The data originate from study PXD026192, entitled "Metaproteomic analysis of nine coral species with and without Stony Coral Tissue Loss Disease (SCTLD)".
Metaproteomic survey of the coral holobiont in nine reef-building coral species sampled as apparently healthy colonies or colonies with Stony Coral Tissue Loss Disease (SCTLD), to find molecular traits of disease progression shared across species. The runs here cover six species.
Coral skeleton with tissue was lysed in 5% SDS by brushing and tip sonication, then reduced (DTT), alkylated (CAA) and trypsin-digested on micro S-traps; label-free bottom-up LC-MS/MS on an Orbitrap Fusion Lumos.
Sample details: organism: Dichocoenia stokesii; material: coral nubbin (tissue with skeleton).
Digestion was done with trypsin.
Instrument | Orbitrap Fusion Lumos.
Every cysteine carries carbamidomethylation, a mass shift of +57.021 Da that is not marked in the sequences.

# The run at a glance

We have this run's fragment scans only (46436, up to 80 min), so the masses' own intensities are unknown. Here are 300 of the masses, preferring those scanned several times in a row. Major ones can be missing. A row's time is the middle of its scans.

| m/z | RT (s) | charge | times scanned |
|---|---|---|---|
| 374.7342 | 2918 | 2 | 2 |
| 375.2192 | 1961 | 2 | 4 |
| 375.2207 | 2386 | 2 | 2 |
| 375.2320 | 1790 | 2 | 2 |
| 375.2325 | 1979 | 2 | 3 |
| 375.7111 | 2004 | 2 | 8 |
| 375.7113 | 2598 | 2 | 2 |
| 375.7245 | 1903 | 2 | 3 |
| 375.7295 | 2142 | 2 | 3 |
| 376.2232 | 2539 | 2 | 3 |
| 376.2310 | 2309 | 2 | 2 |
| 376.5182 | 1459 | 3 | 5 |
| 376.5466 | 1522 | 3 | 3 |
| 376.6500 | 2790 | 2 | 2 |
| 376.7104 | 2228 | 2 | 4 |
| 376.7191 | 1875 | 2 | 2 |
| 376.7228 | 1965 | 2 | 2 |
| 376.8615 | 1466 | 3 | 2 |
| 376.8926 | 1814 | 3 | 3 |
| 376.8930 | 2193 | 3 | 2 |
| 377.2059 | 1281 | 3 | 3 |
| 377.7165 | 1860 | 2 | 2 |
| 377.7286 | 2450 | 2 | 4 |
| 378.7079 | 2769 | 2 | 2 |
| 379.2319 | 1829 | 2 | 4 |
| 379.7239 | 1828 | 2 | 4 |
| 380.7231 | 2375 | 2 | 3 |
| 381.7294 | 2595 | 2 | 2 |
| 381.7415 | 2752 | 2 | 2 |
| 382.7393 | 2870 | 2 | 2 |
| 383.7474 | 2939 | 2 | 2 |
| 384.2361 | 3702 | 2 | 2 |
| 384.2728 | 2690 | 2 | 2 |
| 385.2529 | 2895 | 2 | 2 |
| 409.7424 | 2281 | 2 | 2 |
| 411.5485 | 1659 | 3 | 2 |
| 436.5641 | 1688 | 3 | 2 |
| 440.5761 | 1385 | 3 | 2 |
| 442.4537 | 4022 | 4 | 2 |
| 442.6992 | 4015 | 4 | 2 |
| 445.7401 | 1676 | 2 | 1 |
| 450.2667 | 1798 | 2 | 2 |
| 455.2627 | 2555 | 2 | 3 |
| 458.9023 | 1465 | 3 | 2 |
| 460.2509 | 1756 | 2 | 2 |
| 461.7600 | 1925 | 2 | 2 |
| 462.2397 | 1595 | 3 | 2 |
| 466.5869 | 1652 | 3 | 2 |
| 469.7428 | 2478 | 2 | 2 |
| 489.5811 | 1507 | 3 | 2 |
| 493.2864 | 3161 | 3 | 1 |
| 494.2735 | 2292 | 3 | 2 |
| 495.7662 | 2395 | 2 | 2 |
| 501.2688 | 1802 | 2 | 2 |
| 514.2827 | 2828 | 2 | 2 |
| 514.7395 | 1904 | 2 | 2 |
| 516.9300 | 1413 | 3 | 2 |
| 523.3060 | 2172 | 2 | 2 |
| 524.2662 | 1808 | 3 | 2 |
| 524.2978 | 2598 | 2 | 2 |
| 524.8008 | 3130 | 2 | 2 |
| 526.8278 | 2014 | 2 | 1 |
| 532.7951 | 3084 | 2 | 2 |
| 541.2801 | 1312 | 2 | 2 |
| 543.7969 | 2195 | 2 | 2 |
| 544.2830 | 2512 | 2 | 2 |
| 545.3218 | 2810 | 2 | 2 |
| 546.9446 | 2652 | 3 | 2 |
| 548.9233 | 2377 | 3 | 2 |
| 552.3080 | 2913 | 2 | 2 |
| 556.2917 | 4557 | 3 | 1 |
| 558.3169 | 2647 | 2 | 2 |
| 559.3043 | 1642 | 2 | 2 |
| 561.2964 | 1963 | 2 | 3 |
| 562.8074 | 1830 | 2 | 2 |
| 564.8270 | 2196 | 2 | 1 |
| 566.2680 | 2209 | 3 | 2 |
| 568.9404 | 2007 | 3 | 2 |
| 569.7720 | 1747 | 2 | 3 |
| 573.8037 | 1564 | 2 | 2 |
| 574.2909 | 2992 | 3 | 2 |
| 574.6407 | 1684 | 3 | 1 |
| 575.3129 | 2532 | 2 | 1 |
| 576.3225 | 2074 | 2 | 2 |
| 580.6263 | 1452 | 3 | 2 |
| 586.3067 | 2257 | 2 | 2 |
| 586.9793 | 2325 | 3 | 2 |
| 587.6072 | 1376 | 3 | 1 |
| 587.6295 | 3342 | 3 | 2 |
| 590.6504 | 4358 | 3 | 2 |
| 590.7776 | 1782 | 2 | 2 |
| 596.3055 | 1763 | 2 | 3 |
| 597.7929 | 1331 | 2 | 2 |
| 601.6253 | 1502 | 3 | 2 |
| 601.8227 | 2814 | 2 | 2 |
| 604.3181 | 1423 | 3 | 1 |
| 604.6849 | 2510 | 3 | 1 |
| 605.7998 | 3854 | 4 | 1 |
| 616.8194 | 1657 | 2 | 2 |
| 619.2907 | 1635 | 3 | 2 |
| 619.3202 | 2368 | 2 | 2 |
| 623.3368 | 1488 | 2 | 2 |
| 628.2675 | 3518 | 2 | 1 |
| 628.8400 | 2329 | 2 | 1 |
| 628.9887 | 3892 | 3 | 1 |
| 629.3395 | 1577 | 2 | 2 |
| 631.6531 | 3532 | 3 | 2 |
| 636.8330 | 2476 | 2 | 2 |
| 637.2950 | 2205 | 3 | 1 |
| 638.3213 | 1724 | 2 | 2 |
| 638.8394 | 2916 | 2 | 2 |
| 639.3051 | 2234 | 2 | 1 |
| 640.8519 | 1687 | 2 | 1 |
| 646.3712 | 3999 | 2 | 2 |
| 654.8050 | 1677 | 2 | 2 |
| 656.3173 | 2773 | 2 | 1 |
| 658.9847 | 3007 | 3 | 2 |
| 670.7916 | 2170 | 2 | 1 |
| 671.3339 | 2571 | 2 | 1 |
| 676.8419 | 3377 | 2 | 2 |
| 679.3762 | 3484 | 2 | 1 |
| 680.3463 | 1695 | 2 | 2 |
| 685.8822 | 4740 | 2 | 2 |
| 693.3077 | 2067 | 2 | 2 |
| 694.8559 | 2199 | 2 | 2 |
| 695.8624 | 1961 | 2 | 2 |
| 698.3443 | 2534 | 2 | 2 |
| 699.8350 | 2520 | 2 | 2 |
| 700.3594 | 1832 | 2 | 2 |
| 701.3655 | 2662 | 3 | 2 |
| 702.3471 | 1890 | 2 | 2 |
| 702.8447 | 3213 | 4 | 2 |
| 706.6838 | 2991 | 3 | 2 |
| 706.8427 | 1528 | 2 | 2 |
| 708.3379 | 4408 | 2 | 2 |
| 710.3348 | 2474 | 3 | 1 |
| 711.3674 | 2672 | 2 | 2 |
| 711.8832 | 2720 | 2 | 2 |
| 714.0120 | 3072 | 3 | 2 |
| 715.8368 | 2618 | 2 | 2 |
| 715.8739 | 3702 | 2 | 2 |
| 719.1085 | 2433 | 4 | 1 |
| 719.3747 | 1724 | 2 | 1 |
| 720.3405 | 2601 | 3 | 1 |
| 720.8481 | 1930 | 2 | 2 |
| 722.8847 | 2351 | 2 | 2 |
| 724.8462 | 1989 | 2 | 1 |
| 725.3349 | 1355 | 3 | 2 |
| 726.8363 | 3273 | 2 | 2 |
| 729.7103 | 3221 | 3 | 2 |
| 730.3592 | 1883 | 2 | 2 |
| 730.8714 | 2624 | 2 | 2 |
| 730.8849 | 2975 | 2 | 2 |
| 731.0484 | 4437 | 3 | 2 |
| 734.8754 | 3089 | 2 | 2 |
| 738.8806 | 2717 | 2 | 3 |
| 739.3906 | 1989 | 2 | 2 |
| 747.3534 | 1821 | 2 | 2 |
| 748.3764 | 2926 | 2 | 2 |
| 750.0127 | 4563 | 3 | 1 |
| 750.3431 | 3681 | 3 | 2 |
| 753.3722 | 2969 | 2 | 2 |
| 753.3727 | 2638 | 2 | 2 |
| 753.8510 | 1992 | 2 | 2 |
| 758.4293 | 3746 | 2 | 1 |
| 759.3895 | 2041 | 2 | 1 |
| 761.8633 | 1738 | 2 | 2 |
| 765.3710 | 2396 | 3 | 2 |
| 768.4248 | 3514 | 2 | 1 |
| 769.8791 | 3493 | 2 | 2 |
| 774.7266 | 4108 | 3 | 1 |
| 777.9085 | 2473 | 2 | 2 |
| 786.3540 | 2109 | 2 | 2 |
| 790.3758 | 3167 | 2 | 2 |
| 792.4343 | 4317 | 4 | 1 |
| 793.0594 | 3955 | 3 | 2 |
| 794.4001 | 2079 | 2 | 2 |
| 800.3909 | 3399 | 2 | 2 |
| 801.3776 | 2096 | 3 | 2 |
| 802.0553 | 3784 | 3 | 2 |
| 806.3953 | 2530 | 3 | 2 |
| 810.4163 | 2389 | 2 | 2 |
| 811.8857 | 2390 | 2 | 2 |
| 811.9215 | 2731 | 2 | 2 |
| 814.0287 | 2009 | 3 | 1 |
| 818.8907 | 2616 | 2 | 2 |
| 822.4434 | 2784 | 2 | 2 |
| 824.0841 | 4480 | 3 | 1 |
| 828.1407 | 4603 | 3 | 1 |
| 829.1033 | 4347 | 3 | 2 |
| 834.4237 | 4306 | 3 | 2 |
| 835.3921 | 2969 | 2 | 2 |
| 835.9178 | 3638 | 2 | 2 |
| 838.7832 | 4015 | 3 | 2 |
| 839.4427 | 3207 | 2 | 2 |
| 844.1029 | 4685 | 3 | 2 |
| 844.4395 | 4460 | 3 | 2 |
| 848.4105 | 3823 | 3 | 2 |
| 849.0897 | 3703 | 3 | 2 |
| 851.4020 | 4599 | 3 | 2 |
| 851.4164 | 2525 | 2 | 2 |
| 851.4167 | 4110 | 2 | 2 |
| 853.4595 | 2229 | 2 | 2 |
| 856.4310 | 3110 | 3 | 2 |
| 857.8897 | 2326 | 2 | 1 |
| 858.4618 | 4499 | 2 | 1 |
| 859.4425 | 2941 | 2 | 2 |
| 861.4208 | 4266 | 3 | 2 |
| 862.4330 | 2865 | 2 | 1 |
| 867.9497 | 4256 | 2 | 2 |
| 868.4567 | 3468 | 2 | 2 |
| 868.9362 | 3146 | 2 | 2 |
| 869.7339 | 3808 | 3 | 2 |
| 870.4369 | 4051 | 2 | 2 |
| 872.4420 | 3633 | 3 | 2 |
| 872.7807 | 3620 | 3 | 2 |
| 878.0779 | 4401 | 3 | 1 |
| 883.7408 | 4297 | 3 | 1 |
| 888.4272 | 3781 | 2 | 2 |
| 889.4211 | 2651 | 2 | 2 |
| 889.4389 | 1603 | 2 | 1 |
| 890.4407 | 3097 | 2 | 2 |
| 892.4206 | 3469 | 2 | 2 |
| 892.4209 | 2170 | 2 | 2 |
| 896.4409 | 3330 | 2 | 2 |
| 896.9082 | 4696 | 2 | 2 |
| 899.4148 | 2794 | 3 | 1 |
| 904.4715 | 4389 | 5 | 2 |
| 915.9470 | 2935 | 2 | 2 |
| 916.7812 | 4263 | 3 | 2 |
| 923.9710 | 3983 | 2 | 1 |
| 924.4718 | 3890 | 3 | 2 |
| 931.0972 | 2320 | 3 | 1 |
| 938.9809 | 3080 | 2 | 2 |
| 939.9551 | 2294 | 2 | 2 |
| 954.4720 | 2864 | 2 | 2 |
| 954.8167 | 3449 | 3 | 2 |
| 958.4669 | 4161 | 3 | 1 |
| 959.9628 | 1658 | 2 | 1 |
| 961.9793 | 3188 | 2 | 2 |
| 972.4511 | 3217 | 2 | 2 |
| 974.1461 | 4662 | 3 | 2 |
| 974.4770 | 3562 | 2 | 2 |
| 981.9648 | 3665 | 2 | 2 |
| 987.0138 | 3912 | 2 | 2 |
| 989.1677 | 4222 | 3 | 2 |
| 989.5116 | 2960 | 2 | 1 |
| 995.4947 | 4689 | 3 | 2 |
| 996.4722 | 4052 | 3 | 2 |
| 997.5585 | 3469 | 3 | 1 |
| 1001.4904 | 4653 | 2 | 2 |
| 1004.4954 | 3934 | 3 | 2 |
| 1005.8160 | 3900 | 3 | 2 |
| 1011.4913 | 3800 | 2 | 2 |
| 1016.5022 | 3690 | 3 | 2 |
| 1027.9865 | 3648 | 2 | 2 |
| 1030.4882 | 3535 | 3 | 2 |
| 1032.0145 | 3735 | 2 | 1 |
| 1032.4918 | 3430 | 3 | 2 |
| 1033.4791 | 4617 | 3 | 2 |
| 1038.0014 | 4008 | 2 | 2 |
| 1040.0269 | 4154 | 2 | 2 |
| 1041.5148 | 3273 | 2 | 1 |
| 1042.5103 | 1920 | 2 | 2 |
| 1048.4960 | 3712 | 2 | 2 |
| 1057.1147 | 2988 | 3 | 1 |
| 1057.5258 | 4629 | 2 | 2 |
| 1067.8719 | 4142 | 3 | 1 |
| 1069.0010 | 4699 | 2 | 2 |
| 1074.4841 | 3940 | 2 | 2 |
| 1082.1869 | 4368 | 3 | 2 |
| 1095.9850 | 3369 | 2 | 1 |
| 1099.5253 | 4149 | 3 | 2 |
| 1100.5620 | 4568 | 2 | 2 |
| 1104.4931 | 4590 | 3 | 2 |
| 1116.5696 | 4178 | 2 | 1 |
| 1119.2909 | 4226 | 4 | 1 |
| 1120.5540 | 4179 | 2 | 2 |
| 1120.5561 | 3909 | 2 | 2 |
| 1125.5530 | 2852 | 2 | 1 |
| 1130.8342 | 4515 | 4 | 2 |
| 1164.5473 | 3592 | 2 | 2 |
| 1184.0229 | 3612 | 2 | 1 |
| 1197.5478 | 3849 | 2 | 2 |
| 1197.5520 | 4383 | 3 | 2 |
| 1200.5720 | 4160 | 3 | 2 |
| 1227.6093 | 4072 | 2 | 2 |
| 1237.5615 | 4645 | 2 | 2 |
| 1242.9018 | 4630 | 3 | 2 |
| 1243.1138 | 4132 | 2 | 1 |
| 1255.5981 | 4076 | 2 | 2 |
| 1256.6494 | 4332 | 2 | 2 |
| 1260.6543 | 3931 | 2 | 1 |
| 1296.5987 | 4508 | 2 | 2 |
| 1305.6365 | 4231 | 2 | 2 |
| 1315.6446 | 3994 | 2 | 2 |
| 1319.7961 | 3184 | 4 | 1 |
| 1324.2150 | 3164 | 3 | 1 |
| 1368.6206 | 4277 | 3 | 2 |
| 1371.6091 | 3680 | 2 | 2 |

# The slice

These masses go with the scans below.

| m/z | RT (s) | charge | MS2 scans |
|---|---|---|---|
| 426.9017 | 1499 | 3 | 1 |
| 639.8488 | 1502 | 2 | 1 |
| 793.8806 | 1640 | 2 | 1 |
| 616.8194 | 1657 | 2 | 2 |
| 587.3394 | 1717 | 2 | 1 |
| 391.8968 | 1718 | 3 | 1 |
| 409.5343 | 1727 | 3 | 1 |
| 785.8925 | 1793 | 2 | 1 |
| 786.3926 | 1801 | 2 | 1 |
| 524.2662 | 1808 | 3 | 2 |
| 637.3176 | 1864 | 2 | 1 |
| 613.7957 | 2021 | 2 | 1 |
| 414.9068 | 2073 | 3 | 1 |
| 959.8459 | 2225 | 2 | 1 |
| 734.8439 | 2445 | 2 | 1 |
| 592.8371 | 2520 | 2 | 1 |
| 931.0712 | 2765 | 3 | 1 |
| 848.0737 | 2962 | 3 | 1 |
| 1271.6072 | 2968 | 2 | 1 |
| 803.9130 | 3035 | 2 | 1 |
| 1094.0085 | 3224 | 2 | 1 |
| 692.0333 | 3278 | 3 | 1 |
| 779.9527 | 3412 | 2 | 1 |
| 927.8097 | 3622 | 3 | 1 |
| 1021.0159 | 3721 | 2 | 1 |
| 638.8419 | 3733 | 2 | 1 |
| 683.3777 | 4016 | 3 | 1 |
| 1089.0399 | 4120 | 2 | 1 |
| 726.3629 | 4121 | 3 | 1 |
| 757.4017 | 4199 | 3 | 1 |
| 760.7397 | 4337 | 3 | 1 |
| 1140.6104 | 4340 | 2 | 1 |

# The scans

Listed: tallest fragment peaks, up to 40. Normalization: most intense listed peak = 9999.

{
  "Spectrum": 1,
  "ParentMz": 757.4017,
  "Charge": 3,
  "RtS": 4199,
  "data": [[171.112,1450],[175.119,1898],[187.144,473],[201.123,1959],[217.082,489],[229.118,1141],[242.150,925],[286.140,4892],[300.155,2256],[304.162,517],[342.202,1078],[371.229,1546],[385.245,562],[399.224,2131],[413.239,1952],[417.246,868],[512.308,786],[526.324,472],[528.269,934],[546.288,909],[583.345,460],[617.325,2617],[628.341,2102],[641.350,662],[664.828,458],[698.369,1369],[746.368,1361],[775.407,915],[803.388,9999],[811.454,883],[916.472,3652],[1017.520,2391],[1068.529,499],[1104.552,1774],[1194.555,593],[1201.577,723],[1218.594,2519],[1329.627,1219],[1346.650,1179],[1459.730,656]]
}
Suggested sequence: AVDILADIIQNSTLGEAEIER
P(correct): 0.99
Ions assigned: 171.112: b2 | 175.119: y1 | 201.123: int. DI-28 | 229.118: int. DI | 242.150: int. IQ | 286.140: b3 | 300.155: int. LAD | 304.162: y2 | 342.202: int. DIL | 371.229: a4 | 399.224: b4 | 413.239: int. DILA | 417.246: y3 | 512.308: b5 | 546.288: y4 | 583.345: b6 | 617.325: y5 | 664.828: y12-18(2+) | 698.369: b7 | 746.368: y6 | 803.388: y7 | 811.454: b8 | 916.472: y8 | 1017.520: y9 | 1104.552: y10 | 1201.577: y11-17 | 1218.594: y11 | 1329.627: y12-17 | 1346.650: y12 | 1459.730: y13

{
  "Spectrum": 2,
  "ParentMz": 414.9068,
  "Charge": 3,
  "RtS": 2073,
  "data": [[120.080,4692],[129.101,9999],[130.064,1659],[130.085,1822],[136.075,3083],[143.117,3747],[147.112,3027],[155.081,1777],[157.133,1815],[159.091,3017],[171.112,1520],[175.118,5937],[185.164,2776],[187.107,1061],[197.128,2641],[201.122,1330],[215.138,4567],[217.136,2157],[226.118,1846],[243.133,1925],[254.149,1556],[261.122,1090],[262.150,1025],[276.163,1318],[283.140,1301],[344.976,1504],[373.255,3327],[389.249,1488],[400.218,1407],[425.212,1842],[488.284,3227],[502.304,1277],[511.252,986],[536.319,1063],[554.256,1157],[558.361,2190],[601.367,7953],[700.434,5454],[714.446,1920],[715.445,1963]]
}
Suggested sequence: LEGDKVIDVVR
P(correct): 0.99
Ions assigned: 175.118: y1 | 215.138: a2 | 243.133: b2 | 373.255: y3 | 400.218: int. GDKV | 488.284: y4 | 601.367: y5 | 700.434: y6

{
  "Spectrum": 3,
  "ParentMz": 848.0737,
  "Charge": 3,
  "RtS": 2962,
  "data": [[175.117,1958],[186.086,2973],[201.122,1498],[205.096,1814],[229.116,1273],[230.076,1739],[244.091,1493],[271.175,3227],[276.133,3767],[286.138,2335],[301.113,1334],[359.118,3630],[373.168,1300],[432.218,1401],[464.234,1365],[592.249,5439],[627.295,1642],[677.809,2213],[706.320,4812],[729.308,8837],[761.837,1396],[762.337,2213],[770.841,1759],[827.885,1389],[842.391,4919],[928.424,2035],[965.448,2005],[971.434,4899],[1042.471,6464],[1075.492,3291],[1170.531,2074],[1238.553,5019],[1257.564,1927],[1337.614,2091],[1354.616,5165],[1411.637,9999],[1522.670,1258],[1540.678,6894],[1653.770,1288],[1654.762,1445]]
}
Suggested sequence: GAGIDSLGFAIEGPSQAEIHCQER
P(correct): 0.99
Ions assigned: 175.117: y1 | 186.086: b3 | 201.122: int. SL | 205.096: int. GF | 229.116: int. ID | 276.133: int. GFA | 286.138: int. GID | 373.168: int. GIDS | 432.218: y3 | 592.249: y4 | 677.809: y11(2+) | 706.320: y12(2+) | 729.308: y5 | 761.837: y13-18(2+) | 762.337: y13-18(2+) iso1 | 770.841: y13(2+) | 842.391: y6 | 971.434: y7 | 1042.471: y8 | 1170.531: y9 | 1257.564: y10 | 1354.616: y11 | 1411.637: y12 | 1522.670: y13-18 | 1540.678: y13 | 1653.770: y14 | 1654.762: y14 iso1
Likely co-fragmented peptide: DGGEVYFSDVYTDTK (2+, m/z 848.37): 230.076: b3 | 359.118: b4 | 464.234: y4 | 627.295: y5 | 928.424: y8 | 1075.492: y9 | 1238.553: y10 | 1337.614: y11

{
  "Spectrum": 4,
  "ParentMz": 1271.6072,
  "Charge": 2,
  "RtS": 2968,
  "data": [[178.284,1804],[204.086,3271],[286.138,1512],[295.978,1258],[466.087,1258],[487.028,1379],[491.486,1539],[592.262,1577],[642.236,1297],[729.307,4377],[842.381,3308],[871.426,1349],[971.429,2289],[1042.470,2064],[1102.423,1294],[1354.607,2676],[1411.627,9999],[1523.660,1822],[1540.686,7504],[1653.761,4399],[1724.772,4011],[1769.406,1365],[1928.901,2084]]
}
The same neutral mass as scan 3, in a different charge state and at about the same time. Recurring here: scan 3's y5, y6, y7, y8, y11, y12, y13 and y14.
Suggested sequence: GAGIDSLGFAIEGPSQAEIHCQER
P(correct): 0.90
Ions assigned: 286.138: int. GID | 592.262: y4 | 729.307: y5 | 842.381: y6 | 871.426: b10-18 | 971.429: y7 | 1042.470: y8 | 1354.607: y11 | 1411.627: y12 | 1523.660: y13-17 | 1540.686: y13 | 1653.761: y14 | 1724.772: y15 | 1928.901: y17

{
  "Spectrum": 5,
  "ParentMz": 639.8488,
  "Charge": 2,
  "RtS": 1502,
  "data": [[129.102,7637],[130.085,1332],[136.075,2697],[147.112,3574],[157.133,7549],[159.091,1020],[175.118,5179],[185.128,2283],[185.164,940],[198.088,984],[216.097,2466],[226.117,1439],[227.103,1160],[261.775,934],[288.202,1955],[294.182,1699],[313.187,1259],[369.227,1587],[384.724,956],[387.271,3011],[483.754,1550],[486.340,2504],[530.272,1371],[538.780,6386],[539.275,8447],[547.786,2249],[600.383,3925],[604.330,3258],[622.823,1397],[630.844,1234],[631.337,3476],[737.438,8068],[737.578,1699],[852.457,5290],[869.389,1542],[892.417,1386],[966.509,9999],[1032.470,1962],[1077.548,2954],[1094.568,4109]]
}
Suggested sequence: ALQNDHNVVLR
P(correct): 0.99
Ions assigned: 157.133: a2 | 175.118: y1 | 185.128: b2 | 288.202: y2 | 313.187: b3 | 369.227: y6(2+) | 387.271: y3 | 483.754: y8(2+) | 486.340: y4 | 538.780: y9-18(2+) | 539.275: y9-17(2+) | 547.786: y9(2+) | 600.383: y5 | 604.330: y10(2+) | 630.844: parent-18(2+) | 631.337: parent-17(2+) | 737.438: y6 | 852.457: y7 | 892.417: b8 | 966.509: y8 | 1077.548: y9-17 | 1094.568: y9

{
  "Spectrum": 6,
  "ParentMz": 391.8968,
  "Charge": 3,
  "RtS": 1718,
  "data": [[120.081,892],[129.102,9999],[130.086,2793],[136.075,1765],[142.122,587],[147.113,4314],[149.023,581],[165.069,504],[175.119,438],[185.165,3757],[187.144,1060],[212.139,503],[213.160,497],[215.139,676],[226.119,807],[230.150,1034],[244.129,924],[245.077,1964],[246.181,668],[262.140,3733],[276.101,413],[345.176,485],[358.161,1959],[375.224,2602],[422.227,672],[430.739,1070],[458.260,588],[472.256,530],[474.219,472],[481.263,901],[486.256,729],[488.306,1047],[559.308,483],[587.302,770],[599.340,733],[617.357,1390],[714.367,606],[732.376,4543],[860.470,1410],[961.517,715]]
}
Suggested sequence: LVTDKELIDK
P(correct): 0.95
Ions assigned: 129.102: y1-18 | 130.086: y1-17 | 147.113: y1 | 185.165: a2 | 213.160: b2 | 244.129: y2-18 | 262.140: y2 | 345.176: int. TDK | 375.224: y3 | 422.227: y7-17(2+) | 430.739: y7(2+) | 472.256: y8-18(2+) | 474.219: int. TDKE | 481.263: y8(2+) | 486.256: int. DKEL | 488.306: y4 | 599.340: y5-18 | 860.470: y7 | 961.517: y8

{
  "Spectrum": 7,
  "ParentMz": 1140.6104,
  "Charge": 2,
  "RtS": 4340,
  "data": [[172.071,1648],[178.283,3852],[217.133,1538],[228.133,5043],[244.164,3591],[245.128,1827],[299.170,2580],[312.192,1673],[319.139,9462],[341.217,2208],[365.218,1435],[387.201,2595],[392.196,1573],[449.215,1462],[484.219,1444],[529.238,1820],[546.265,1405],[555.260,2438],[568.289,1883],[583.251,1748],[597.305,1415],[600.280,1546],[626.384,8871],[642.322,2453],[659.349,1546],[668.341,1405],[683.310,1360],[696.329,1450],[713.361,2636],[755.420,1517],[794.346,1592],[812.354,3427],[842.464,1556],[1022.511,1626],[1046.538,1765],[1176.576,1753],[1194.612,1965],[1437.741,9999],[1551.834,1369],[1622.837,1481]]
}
Suggested sequence: NGFINLALPFFGFSEPITAPK
P(correct): 0.99
Ions assigned: 172.071: b2 | 217.133: int. PF-28 | 228.133: int. IN | 244.164: y2 | 245.128: int. PF | 299.170: int. NLA | 312.192: int. PIT | 319.139: b3 | 341.217: int. INL | 392.196: int. PFF | 449.215: int. PFFG | 529.238: b5-17 | 546.265: b5 | 597.305: y11(2+) | 626.384: y6 | 642.322: b6-17 | 659.349: b6 | 713.361: b7-17 | 755.420: y7 | 842.464: y8 | 1046.538: y10 | 1176.576: y11-17 | 1437.741: y13

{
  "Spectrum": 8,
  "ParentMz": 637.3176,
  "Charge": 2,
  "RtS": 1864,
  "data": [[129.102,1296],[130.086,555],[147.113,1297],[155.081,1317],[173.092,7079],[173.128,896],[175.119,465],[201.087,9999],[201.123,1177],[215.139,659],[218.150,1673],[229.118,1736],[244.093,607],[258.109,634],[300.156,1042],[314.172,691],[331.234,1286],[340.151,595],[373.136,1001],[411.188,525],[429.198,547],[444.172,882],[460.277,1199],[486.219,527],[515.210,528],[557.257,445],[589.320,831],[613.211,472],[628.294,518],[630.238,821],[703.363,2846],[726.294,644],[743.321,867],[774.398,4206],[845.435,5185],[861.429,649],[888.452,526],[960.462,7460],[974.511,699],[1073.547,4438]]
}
Suggested sequence: none found

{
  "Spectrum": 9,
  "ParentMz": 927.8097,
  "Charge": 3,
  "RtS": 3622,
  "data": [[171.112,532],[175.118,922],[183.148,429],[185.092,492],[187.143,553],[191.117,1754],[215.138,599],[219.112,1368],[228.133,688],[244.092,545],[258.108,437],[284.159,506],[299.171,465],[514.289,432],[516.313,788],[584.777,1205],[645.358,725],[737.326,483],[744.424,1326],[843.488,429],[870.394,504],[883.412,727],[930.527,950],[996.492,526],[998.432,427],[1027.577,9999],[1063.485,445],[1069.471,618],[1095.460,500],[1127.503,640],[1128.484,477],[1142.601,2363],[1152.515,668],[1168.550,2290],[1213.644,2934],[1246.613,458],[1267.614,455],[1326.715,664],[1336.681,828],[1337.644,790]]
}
Suggested sequence: VAQN[Deamidated]KPDELGDVSTLADPSVVEEIVR
P(correct): 0.90
Ions assigned: 171.112: b2 | 175.118: y1 | 185.092: int. PS | 187.143: int. TL-28 | 215.138: int. TL | 244.092: int. QN[Deamidated] | 284.159: int. PSV | 299.171: b3 | 514.289: y9(2+) | 516.313: y4 | 584.777: b11(2+) | 645.358: y5 | 744.424: y6 | 843.488: y7 | 883.412: b8 | 930.527: y8 | 996.492: b9 | 1027.577: y9 | 1142.601: y10 | 1168.550: b11 | 1213.644: y11 | 1267.614: b12 | 1326.715: y12

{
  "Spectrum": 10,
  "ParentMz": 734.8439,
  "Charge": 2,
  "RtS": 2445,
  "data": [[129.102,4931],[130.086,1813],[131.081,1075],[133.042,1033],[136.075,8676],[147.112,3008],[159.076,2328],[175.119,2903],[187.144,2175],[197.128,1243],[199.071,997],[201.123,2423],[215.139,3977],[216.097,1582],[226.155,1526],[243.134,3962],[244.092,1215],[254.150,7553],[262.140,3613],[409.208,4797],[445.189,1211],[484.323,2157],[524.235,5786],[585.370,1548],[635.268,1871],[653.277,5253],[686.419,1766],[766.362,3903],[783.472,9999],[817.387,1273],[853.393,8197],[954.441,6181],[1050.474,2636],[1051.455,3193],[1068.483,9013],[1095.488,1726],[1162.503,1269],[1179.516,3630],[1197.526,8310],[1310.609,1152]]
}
Suggested sequence: GTIENTSLEDFDK
P(correct): 0.99
Ions assigned: 129.102: y1-18 | 130.086: y1-17 | 131.081: a2 | 147.112: y1 | 159.076: b2 | 187.144: int. TI-28 | 197.128: int. TI-18 | 201.123: int. SL | 215.139: int. TI | 216.097: int. NT | 243.134: int. IE | 244.092: int. EN | 254.150: b3-18 | 262.140: y2 | 409.208: y3 | 445.189: int. SLED | 524.235: y4 | 635.268: y5-18 | 653.277: y5 | 766.362: y6 | 853.393: y7 | 954.441: y8 | 1050.474: y9-18 | 1051.455: y9-17 | 1068.483: y9 | 1179.516: y10-18 | 1197.526: y10 | 1310.609: y11

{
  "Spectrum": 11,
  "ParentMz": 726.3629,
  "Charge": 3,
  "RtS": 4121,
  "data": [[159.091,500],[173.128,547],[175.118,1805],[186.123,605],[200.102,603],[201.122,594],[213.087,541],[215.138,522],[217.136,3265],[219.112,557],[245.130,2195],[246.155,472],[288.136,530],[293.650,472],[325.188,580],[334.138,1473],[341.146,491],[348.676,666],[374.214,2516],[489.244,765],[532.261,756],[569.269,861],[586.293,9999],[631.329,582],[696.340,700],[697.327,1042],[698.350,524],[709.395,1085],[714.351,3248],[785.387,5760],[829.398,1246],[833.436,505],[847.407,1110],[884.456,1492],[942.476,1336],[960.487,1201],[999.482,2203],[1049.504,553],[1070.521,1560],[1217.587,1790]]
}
Suggested sequence: MLVGMVDTIFADVAQPDQAR
P(correct): 0.99
Ions assigned: 175.118: y1 | 200.102: int. AQ | 213.087: int. PD | 215.138: int. TI | 217.136: a2 | 219.112: int. FA | 245.130: b2 | 246.155: y2 | 288.136: int. VGM | 293.650: y5(2+) | 334.138: int. FAD | 341.146: int. QPD | 348.676: y6-18(2+) | 374.214: y3 | 489.244: y4 | 532.261: b5 | 569.269: y5-17 | 586.293: y5 | 631.329: b6 | 696.340: y6-18 | 697.327: y6-17 | 714.351: y6 | 785.387: y7 | 829.398: b8-18 | 847.407: b8 | 884.456: y8 | 942.476: b9-18 | 960.487: b9 | 999.482: y9 | 1070.521: y10 | 1217.587: y11

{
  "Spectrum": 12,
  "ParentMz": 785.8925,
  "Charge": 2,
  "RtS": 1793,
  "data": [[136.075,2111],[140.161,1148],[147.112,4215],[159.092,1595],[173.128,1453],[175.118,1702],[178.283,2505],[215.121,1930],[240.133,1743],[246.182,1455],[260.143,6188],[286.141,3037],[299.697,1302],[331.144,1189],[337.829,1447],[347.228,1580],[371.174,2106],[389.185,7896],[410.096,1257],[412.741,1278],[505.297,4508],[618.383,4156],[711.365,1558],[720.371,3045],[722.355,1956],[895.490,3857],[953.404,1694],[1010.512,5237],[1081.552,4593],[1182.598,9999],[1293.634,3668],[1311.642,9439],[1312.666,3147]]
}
Suggested sequence: MKETADNYLGTTVK
P(correct): 0.99
Ions assigned: 136.075: immonium Y | 147.112: y1 | 246.182: y2 | 260.143: b2 | 347.228: y3 | 371.174: b3-18 | 389.185: b3 | 505.297: y5 | 618.383: y6 | 711.365: y13-18(2+) | 720.371: y13(2+) | 895.490: y8 | 953.404: b8 | 1010.512: y9 | 1081.552: y10 | 1182.598: y11 | 1293.634: y12-18 | 1311.642: y12

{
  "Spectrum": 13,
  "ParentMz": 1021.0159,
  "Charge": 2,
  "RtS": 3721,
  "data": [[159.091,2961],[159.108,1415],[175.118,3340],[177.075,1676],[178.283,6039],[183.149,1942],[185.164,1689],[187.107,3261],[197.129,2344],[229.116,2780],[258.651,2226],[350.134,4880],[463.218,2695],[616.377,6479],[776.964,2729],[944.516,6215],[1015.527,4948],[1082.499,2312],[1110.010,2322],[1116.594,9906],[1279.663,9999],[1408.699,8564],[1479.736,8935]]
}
Suggested sequence: VSFDLAEYTANVDAVGTLR
P(correct): 0.90
Ions assigned: 175.118: y1 | 187.107: b2 | 229.116: int. DL | 350.134: int. SFD | 463.218: int. SFDL | 616.377: y6 | 944.516: y9 | 1116.594: y11 | 1279.663: y12 | 1408.699: y13 | 1479.736: y14

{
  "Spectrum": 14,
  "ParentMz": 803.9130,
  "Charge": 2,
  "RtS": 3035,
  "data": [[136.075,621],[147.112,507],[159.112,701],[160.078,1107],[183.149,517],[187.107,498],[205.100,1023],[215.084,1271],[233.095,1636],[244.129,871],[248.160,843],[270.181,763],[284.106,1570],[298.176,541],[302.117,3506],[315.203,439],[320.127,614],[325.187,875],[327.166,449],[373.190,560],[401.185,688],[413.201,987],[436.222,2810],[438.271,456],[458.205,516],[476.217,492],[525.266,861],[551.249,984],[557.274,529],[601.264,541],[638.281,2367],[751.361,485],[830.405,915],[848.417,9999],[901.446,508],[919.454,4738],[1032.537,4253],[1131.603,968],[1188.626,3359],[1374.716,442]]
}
Suggested sequence: unknown

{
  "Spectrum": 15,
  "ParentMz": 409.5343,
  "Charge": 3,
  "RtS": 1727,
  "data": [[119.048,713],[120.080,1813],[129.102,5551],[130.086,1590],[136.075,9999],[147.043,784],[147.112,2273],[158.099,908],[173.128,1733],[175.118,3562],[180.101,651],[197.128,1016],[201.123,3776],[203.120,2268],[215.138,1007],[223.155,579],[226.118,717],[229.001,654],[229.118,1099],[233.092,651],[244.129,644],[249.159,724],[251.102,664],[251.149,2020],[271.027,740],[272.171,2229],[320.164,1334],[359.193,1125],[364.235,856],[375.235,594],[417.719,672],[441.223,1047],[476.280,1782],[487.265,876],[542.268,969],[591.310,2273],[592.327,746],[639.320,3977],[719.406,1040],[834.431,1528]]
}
Suggested sequence: MVELDPTHER
P(correct): 0.90
Ions assigned: 175.118: y1 | 203.120: a2 | 320.164: y5(2+) | 441.223: y3 | 542.268: y4 | 639.320: y5

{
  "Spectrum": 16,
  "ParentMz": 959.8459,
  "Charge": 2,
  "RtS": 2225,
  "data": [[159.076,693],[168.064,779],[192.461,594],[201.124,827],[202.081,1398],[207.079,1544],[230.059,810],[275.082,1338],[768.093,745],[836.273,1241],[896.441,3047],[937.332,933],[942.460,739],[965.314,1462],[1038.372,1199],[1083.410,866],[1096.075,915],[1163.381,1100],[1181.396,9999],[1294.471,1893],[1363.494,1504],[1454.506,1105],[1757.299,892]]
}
Suggested sequence: no reliable match

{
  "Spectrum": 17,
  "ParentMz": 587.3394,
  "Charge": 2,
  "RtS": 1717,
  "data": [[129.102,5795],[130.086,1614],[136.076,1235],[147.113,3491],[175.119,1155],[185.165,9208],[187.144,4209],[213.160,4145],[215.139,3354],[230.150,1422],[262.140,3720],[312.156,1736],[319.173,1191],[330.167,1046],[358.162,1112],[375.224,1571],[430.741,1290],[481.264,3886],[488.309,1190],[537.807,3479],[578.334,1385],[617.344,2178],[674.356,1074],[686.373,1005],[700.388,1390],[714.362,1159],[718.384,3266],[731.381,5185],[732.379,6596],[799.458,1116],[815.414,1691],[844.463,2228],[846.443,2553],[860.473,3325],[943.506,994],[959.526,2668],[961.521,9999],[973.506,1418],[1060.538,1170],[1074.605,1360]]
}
Same neutral mass as scan 6, in a different charge state and at about the same time. Recurring here: scan 6's y1, y2, y3, y4, y7, y7(2+), y8 and y8(2+).
Suggested sequence: LVTDKELIDK
P(correct): 0.85
Also possible: LVTKDELIDK [0.05]; VLTDKELIDK [0.05]
The order of two neighbouring residues is in doubt.
Ions assigned (first sequence): 129.102: y1-18 | 130.086: y1-17 | 147.113: y1 | 185.165: a2 | 213.160: b2 | 262.140: y2 | 375.224: y3 | 430.741: y7(2+) | 481.264: y8(2+) | 488.309: y4 | 578.334: parent-18(2+) | 686.373: b6 | 799.458: b7 | 860.473: y7 | 943.506: y8-18 | 961.521: y8

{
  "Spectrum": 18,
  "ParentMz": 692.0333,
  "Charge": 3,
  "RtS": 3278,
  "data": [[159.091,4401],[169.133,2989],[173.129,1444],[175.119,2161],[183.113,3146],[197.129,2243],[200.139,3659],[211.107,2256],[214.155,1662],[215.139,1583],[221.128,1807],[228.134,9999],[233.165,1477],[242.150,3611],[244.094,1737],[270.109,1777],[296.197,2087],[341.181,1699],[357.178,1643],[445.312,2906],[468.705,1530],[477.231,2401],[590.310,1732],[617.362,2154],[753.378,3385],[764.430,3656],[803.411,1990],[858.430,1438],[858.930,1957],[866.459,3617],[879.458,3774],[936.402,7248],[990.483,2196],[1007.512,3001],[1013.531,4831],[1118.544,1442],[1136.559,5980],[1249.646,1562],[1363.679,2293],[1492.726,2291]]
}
Suggested sequence: VQIQLENLESSVRDRCK
P(correct): 0.90
Ions assigned: 200.139: a2 | 211.107: b2-17 | 228.134: b2 | 357.178: int. LEN | 803.411: y13(2+) | 858.430: y14-18(2+) | 858.930: y14-17(2+) | 990.483: y8-17 | 1007.512: y8 | 1118.544: y9-18 | 1136.559: y9 | 1249.646: y10 | 1363.679: y11 | 1492.726: y12

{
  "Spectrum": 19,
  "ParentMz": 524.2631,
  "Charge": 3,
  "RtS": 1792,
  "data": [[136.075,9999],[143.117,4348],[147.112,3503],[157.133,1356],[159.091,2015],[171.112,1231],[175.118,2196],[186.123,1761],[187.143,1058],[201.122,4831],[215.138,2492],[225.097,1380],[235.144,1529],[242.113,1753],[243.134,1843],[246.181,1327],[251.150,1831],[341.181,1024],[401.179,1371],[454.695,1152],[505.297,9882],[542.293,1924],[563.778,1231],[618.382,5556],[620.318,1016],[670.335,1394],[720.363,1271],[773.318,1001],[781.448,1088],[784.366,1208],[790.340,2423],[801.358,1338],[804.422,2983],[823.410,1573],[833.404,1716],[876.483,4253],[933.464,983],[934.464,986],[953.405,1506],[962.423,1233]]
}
Same neutral mass as scan 12, in a different charge state and at about the same time. Shared peaks include that scan's b8, y1, y2, y5, y6 and y13(2+).
Suggested sequence: MKETADNYLGTTVK
P(correct): 0.90
Ions assigned: 136.075: immonium Y | 143.117: int. LG-28 | 147.112: y1 | 171.112: int. LG | 201.122: int. TV | 246.181: y2 | 505.297: y5 | 618.382: y6 | 720.363: y13(2+) | 773.318: b7-17 | 781.448: y7 | 790.340: b7 | 953.405: b8

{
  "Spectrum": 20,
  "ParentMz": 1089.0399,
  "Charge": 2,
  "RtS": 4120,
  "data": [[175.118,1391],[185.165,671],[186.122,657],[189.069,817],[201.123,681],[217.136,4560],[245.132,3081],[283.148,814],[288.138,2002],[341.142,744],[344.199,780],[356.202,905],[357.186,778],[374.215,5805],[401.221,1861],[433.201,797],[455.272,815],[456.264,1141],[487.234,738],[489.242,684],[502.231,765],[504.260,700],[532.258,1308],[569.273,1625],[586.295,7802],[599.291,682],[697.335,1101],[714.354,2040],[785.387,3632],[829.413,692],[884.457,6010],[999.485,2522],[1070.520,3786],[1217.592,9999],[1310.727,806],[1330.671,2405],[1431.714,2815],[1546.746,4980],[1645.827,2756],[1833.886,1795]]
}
Same neutral mass as scan 11, at another charge and at about the same time. Recurring here: scan 11's y4, y5, y6, y7, y8, y9, y10 and y11.
Suggested sequence: MLVGMVDTIFADVAQPDQAR
P(correct): 0.99
Ions assigned: 175.118: y1 | 189.069: int. GM | 217.136: a2 | 245.132: b2 | 288.138: int. VGM | 341.142: int. QPD | 344.199: b3 | 356.202: y3-18 | 357.186: y3-17 | 374.215: y3 | 401.221: b4 | 489.242: y4 | 532.258: b5 | 569.273: y5-17 | 586.295: y5 | 697.335: y6-17 | 714.354: y6 | 785.387: y7 | 884.457: y8 | 999.485: y9 | 1070.520: y10 | 1217.592: y11 | 1330.671: y12 | 1431.714: y13 | 1546.746: y14 | 1645.827: y15 | 1833.886: y17

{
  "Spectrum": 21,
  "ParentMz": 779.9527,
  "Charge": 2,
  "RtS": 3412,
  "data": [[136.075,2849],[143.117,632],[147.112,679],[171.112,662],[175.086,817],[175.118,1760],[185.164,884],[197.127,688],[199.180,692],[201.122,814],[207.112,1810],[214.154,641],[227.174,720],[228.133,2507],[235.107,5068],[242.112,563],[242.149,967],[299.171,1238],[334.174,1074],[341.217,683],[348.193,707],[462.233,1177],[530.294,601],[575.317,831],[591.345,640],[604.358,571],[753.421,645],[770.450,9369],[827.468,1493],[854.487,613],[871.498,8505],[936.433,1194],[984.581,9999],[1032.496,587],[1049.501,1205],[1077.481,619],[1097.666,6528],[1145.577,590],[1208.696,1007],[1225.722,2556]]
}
Suggested sequence: YAVQLLTPSNLLAR
P(correct): 0.99
Ions assigned: 136.075: immonium Y | 143.117: int. AV-28 | 171.112: int. AV | 175.118: y1 | 199.180: int. LL-28 | 207.112: a2 | 214.154: int. QL-28 | 227.174: int. LL | 228.133: int. VQ | 235.107: b2 | 242.149: int. QL | 299.171: int. AVQ | 334.174: b3 | 341.217: int. VQL | 462.233: b4 | 575.317: b5 | 604.358: y11-18(2+) | 753.421: y7-17 | 770.450: y7 | 871.498: y8 | 984.581: y9 | 1097.666: y10 | 1208.696: y11-17 | 1225.722: y11

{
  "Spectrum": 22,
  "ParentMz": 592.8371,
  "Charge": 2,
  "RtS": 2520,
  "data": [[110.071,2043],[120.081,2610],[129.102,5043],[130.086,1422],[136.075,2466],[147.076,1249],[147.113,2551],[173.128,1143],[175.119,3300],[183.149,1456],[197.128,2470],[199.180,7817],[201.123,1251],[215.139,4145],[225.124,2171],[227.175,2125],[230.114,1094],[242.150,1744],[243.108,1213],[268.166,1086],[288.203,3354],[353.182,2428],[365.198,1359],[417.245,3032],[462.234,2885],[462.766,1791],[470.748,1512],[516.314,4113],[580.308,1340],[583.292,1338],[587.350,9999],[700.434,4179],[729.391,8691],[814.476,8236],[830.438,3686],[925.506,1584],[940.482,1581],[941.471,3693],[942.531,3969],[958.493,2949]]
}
Suggested sequence: IIQTPGLWEK
P(correct): 0.99
Ions assigned: 129.102: y1-18 | 130.086: y1-17 | 147.113: y1 | 199.180: a2 | 227.175: b2 | 268.166: int. PGL | 365.198: y6(2+) | 462.234: y3 | 470.748: y8-18(2+) | 729.391: y6 | 830.438: y7 | 940.482: y8-18 | 941.471: y8-17 | 958.493: y8

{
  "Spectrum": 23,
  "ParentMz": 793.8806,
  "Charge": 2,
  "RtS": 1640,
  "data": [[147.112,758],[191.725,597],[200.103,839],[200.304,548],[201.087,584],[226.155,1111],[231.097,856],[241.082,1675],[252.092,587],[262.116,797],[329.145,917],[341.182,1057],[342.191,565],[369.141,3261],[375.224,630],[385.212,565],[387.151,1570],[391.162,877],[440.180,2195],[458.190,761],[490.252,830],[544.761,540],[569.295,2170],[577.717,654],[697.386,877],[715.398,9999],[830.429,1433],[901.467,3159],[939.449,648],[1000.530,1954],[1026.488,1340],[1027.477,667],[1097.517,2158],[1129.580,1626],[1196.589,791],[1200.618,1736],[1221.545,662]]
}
Suggested sequence: EEQAEVADPKDLDK
P(correct): 0.99
Ions assigned: 147.112: y1 | 200.103: int. QA | 201.087: int. AE | 226.155: int. PK | 231.097: a2 | 241.082: b2-18 | 329.145: int. EQA | 341.182: int. DPK | 369.141: b3-18 | 375.224: y3 | 387.151: b3 | 440.180: b4-18 | 458.190: b4 | 490.252: y4 | 569.295: int. PKDLD | 697.386: y6-18 | 715.398: y6 | 830.429: y7 | 901.467: y8 | 1000.530: y9 | 1097.517: b10 | 1129.580: y10 | 1200.618: y11

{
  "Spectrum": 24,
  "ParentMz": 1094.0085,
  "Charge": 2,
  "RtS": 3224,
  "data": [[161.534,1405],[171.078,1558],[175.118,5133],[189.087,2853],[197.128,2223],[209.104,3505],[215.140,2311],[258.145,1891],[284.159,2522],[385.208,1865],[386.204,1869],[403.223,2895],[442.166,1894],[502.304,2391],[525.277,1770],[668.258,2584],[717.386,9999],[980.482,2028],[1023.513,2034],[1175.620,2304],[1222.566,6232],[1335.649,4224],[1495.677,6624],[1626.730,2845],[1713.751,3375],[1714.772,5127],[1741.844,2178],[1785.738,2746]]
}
Suggested sequence: STLTASMCLENFDSQVVER
P(correct): 0.99
Ions assigned: 171.078: b2-18 | 175.118: y1 | 189.087: b2 | 197.128: int. TL-18 | 215.140: int. TL | 284.159: b3-18 | 385.208: b4-18 | 386.204: y3-17 | 717.386: y6 | 1222.566: y10 | 1335.649: y11 | 1495.677: y12 | 1626.730: y13 | 1713.751: y14

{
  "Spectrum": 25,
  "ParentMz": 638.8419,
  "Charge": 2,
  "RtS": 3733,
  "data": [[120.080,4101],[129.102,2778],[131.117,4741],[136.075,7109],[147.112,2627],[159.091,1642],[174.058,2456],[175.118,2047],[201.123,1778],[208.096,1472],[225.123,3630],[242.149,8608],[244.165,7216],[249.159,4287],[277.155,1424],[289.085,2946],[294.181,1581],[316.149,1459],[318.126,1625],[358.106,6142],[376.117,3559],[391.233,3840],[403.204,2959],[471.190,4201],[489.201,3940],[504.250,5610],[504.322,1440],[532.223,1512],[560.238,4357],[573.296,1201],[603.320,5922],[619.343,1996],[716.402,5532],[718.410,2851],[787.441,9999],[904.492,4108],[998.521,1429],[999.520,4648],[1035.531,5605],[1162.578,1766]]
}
Suggested sequence: LQMWVDIFPK
P(correct): 0.99
Ions assigned: 120.080: immonium F | 129.102: y1-18 | 147.112: y1 | 159.091: immonium W | 225.123: b2-17 | 242.149: b2 | 244.165: y2 | 391.233: y3 | 504.322: y4 | 532.223: int. MWVD | 573.296: y9-18(2+) | 619.343: y5 | 718.410: y6 | 904.492: y7 | 1035.531: y8

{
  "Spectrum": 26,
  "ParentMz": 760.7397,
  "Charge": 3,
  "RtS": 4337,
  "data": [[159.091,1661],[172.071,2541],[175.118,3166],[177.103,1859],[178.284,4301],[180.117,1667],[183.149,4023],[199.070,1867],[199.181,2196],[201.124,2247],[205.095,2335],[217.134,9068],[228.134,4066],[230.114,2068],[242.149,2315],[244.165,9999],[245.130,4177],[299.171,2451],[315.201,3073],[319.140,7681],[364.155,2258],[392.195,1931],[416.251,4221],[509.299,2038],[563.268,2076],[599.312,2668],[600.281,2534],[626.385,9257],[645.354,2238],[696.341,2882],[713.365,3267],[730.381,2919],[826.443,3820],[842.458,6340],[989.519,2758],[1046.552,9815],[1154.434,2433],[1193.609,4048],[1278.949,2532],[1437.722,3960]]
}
Same neutral mass as scan 7, at another charge and at about the same time. Shared peaks include that scan's b2, b3, y2, y6, y8, y10 and y13.
Suggested sequence: NGFINLALPFFGFSEPITAPK
P(correct): 0.99
Ions assigned: 172.071: b2 | 177.103: int. GF-28 | 205.095: int. GF | 228.134: int. IN | 244.165: y2 | 299.171: int. NLA | 315.201: y3 | 319.140: b3 | 392.195: int. PFF | 416.251: y4 | 626.385: y6 | 713.365: b7-17 | 730.381: b7 | 826.443: b8-17 | 842.458: y8 | 989.519: y9 | 1046.552: y10 | 1193.609: y11 | 1437.722: y13

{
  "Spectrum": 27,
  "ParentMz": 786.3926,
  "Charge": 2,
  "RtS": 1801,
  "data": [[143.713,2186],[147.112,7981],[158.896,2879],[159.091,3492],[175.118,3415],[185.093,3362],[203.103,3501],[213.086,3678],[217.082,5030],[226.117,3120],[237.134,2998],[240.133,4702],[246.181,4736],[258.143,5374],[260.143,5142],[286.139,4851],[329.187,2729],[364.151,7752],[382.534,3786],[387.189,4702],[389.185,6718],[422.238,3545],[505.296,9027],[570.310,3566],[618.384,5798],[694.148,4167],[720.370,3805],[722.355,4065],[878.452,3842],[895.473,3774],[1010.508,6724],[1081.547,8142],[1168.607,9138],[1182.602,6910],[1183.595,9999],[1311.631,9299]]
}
Suggested sequence: MKETADNYLGTTVK with an M+1 precursor
P(correct): 0.99
Ions assigned: 147.112: y1 | 185.093: int. TT-18 | 203.103: int. TT | 240.133: int. KE-18 | 246.181: y2 | 258.143: int. KE | 260.143: b2 | 389.185: b3 | 505.296: y5 | 618.384: y6 | 720.370: y13(2+) | 878.452: y8-17 | 895.473: y8 | 1010.508: y9 | 1081.547: y10 | 1182.602: y11 | 1183.595: y11 iso1 | 1311.631: y12

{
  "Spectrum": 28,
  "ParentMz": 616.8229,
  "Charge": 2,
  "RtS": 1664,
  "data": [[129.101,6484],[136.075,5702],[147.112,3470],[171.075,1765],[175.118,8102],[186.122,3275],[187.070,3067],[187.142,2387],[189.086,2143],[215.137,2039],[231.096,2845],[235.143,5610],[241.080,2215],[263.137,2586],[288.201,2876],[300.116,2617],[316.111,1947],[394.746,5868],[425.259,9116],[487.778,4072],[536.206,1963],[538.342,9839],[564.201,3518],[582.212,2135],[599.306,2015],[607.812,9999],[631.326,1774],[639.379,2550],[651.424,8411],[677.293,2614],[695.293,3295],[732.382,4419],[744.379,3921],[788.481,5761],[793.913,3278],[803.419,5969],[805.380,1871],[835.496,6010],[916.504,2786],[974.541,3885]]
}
Suggested sequence: EEGEHLIHLR
P(correct): 0.99
Ions assigned: 175.118: y1 | 187.070: int. EG | 231.096: a2 | 241.080: b2-18 | 288.201: y2 | 316.111: b3 | 394.746: y6(2+) | 425.259: y3 | 487.778: y8(2+) | 538.342: y4 | 564.201: b5-18 | 582.212: b5 | 607.812: parent-18(2+) | 651.424: y5 | 695.293: b6 | 788.481: y6 | 974.541: y8

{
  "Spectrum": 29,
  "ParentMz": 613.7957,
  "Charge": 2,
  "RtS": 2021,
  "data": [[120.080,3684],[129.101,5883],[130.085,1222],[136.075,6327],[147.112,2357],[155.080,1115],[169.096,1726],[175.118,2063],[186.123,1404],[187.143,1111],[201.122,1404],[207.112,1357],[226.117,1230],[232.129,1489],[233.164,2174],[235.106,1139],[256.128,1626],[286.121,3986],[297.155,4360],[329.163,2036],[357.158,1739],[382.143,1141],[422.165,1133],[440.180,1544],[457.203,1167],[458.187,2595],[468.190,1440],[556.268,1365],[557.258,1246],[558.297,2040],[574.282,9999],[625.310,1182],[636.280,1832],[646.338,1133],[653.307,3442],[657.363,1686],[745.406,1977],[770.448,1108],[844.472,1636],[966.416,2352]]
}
Suggested sequence: MGPAPAQPGTSNV
P(correct): 0.85
Ions assigned: 226.117: int. GPA | 232.129: y2 | 256.128: int. PGT | 286.121: b3 | 297.155: int. PAQ | 329.163: a4 | 357.158: b4 | 457.203: int. PGTSN | 556.268: y6-18 | 557.258: y6-17 | 574.282: y6 | 625.310: a7 | 636.280: b7-17 | 653.307: b7

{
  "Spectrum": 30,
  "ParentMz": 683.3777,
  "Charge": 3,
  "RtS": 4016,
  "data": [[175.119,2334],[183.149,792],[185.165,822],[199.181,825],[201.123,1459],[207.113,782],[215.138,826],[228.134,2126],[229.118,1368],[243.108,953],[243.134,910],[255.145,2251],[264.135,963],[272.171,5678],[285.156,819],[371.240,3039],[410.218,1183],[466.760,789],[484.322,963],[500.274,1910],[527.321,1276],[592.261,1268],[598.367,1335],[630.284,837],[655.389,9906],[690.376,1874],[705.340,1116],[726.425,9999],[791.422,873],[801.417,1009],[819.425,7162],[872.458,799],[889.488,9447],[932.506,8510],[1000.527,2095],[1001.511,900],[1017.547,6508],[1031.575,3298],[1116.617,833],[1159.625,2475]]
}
Suggested sequence: KVADLYELVQYAGNIVPR
P(correct): 0.99
Ions assigned: 175.119: y1 | 201.123: int. DL-28 | 215.138: int. EL-28 | 228.134: int. VQ | 229.118: int. DL | 243.108: int. AGN | 243.134: int. EL | 255.145: y2-17 | 272.171: y2 | 285.156: int. GNI | 371.240: y3 | 410.218: b7(2+) | 466.760: b8(2+) | 484.322: y4 | 527.321: b5 | 598.367: y5 | 655.389: y6 | 690.376: b6 | 726.425: y7 | 801.417: b7-18 | 819.425: b7 | 872.458: y8-17 | 889.488: y8 | 932.506: b8 | 1000.527: y9-17 | 1017.547: y9 | 1031.575: b9 | 1116.617: y10 | 1159.625: b10

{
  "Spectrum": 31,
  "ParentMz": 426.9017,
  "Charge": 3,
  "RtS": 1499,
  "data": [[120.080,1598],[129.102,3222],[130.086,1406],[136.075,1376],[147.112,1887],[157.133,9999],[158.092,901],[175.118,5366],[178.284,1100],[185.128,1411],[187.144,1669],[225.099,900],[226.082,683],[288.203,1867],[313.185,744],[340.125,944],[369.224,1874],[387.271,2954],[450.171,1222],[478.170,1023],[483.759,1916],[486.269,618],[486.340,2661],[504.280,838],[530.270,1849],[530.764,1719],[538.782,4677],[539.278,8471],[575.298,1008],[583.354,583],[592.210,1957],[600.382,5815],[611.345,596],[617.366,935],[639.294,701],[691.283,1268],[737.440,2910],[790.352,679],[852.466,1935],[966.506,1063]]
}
Same neutral mass as scan 5, at another charge and at about the same time. Shared peaks include that scan's y3, y4, y5, y6, y6(2+), y7, y8 and y8(2+).
Suggested sequence: ALQNDHNVVLR
P(correct): 0.99
Ions assigned: 157.133: a2 | 158.092: y1-17 | 175.118: y1 | 185.128: b2 | 288.203: y2 | 313.185: b3 | 369.224: y6(2+) | 387.271: y3 | 483.759: y8(2+) | 486.340: y4 | 538.782: y9-18(2+) | 539.278: y9-17(2+) | 583.354: y5-17 | 600.382: y5 | 737.440: y6 | 852.466: y7 | 966.506: y8

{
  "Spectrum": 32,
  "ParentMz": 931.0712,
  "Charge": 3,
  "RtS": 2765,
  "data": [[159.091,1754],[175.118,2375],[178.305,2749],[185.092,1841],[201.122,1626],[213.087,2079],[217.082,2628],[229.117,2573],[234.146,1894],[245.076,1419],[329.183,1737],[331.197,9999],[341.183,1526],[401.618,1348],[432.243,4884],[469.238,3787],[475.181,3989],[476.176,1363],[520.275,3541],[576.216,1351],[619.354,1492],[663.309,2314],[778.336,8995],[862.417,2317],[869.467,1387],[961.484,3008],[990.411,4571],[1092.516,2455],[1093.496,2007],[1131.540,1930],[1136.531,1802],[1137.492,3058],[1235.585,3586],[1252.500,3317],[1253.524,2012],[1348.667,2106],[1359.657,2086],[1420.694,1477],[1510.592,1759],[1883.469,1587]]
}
Suggested sequence: KGQEGYDPDFDEESTMVEDSVTPSK with an M+1 precursor
P(correct): 0.99
Ions assigned: 185.092: int. PS | 201.122: int. VT | 213.087: int. DP | 217.082: int. ES | 229.117: int. VE | 234.146: y2 | 245.076: int. DE | 331.197: y3 | 432.243: y4 | 475.181: int. DPDF | 663.309: b6 | 778.336: b7 | 862.417: y8 | 961.484: y9 | 990.411: b9 | 1092.516: y10 | 1137.492: b10 | 1252.500: b11 | 1510.592: b13

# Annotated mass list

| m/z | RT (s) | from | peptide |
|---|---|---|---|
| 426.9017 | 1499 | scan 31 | ALQNDHNVVLR |
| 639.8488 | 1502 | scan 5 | ALQNDHNVVLR |
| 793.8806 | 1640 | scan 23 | EEQAEVADPKDLDK |
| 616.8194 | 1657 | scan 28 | EEGEHLIHLR |
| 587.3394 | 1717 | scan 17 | LVTDKELIDK |
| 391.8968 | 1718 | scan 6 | LVTDKELIDK |
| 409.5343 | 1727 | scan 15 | MVELDPTHER |
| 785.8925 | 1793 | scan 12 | MKETADNYLGTTVK |
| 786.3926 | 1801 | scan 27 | MKETADNYLGTTVK with an M+1 precursor |
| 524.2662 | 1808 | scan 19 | MKETADNYLGTTVK |
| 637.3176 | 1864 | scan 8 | unlabelled |
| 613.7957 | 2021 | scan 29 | MGPAPAQPGTSNV |
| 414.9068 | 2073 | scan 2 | LEGDKVIDVVR |
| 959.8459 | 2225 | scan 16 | unlabelled |
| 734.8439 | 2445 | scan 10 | GTIENTSLEDFDK |
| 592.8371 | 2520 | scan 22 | IIQTPGLWEK |
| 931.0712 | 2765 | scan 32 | KGQEGYDPDFDEESTMVEDSVTPSK with an M+1 precursor |
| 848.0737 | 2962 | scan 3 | GAGIDSLGFAIEGPSQAEIHCQER |
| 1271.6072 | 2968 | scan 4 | GAGIDSLGFAIEGPSQAEIHCQER |
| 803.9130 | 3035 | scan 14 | unlabelled |
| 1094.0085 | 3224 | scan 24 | STLTASMCLENFDSQVVER |
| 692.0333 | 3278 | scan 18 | VQIQLENLESSVRDRCK |
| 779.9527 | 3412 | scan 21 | YAVQLLTPSNLLAR |
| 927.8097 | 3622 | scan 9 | VAQN[Deamidated]KPDELGDVSTLADPSVVEEIVR |
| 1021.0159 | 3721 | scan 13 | VSFDLAEYTANVDAVGTLR |
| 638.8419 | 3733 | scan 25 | LQMWVDIFPK |
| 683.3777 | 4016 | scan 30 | KVADLYELVQYAGNIVPR |
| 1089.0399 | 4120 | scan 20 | MLVGMVDTIFADVAQPDQAR |
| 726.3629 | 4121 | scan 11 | MLVGMVDTIFADVAQPDQAR |
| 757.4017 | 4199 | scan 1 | AVDILADIIQNSTLGEAEIER |
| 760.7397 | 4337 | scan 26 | NGFINLALPFFGFSEPITAPK |
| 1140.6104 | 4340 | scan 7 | NGFINLALPFFGFSEPITAPK |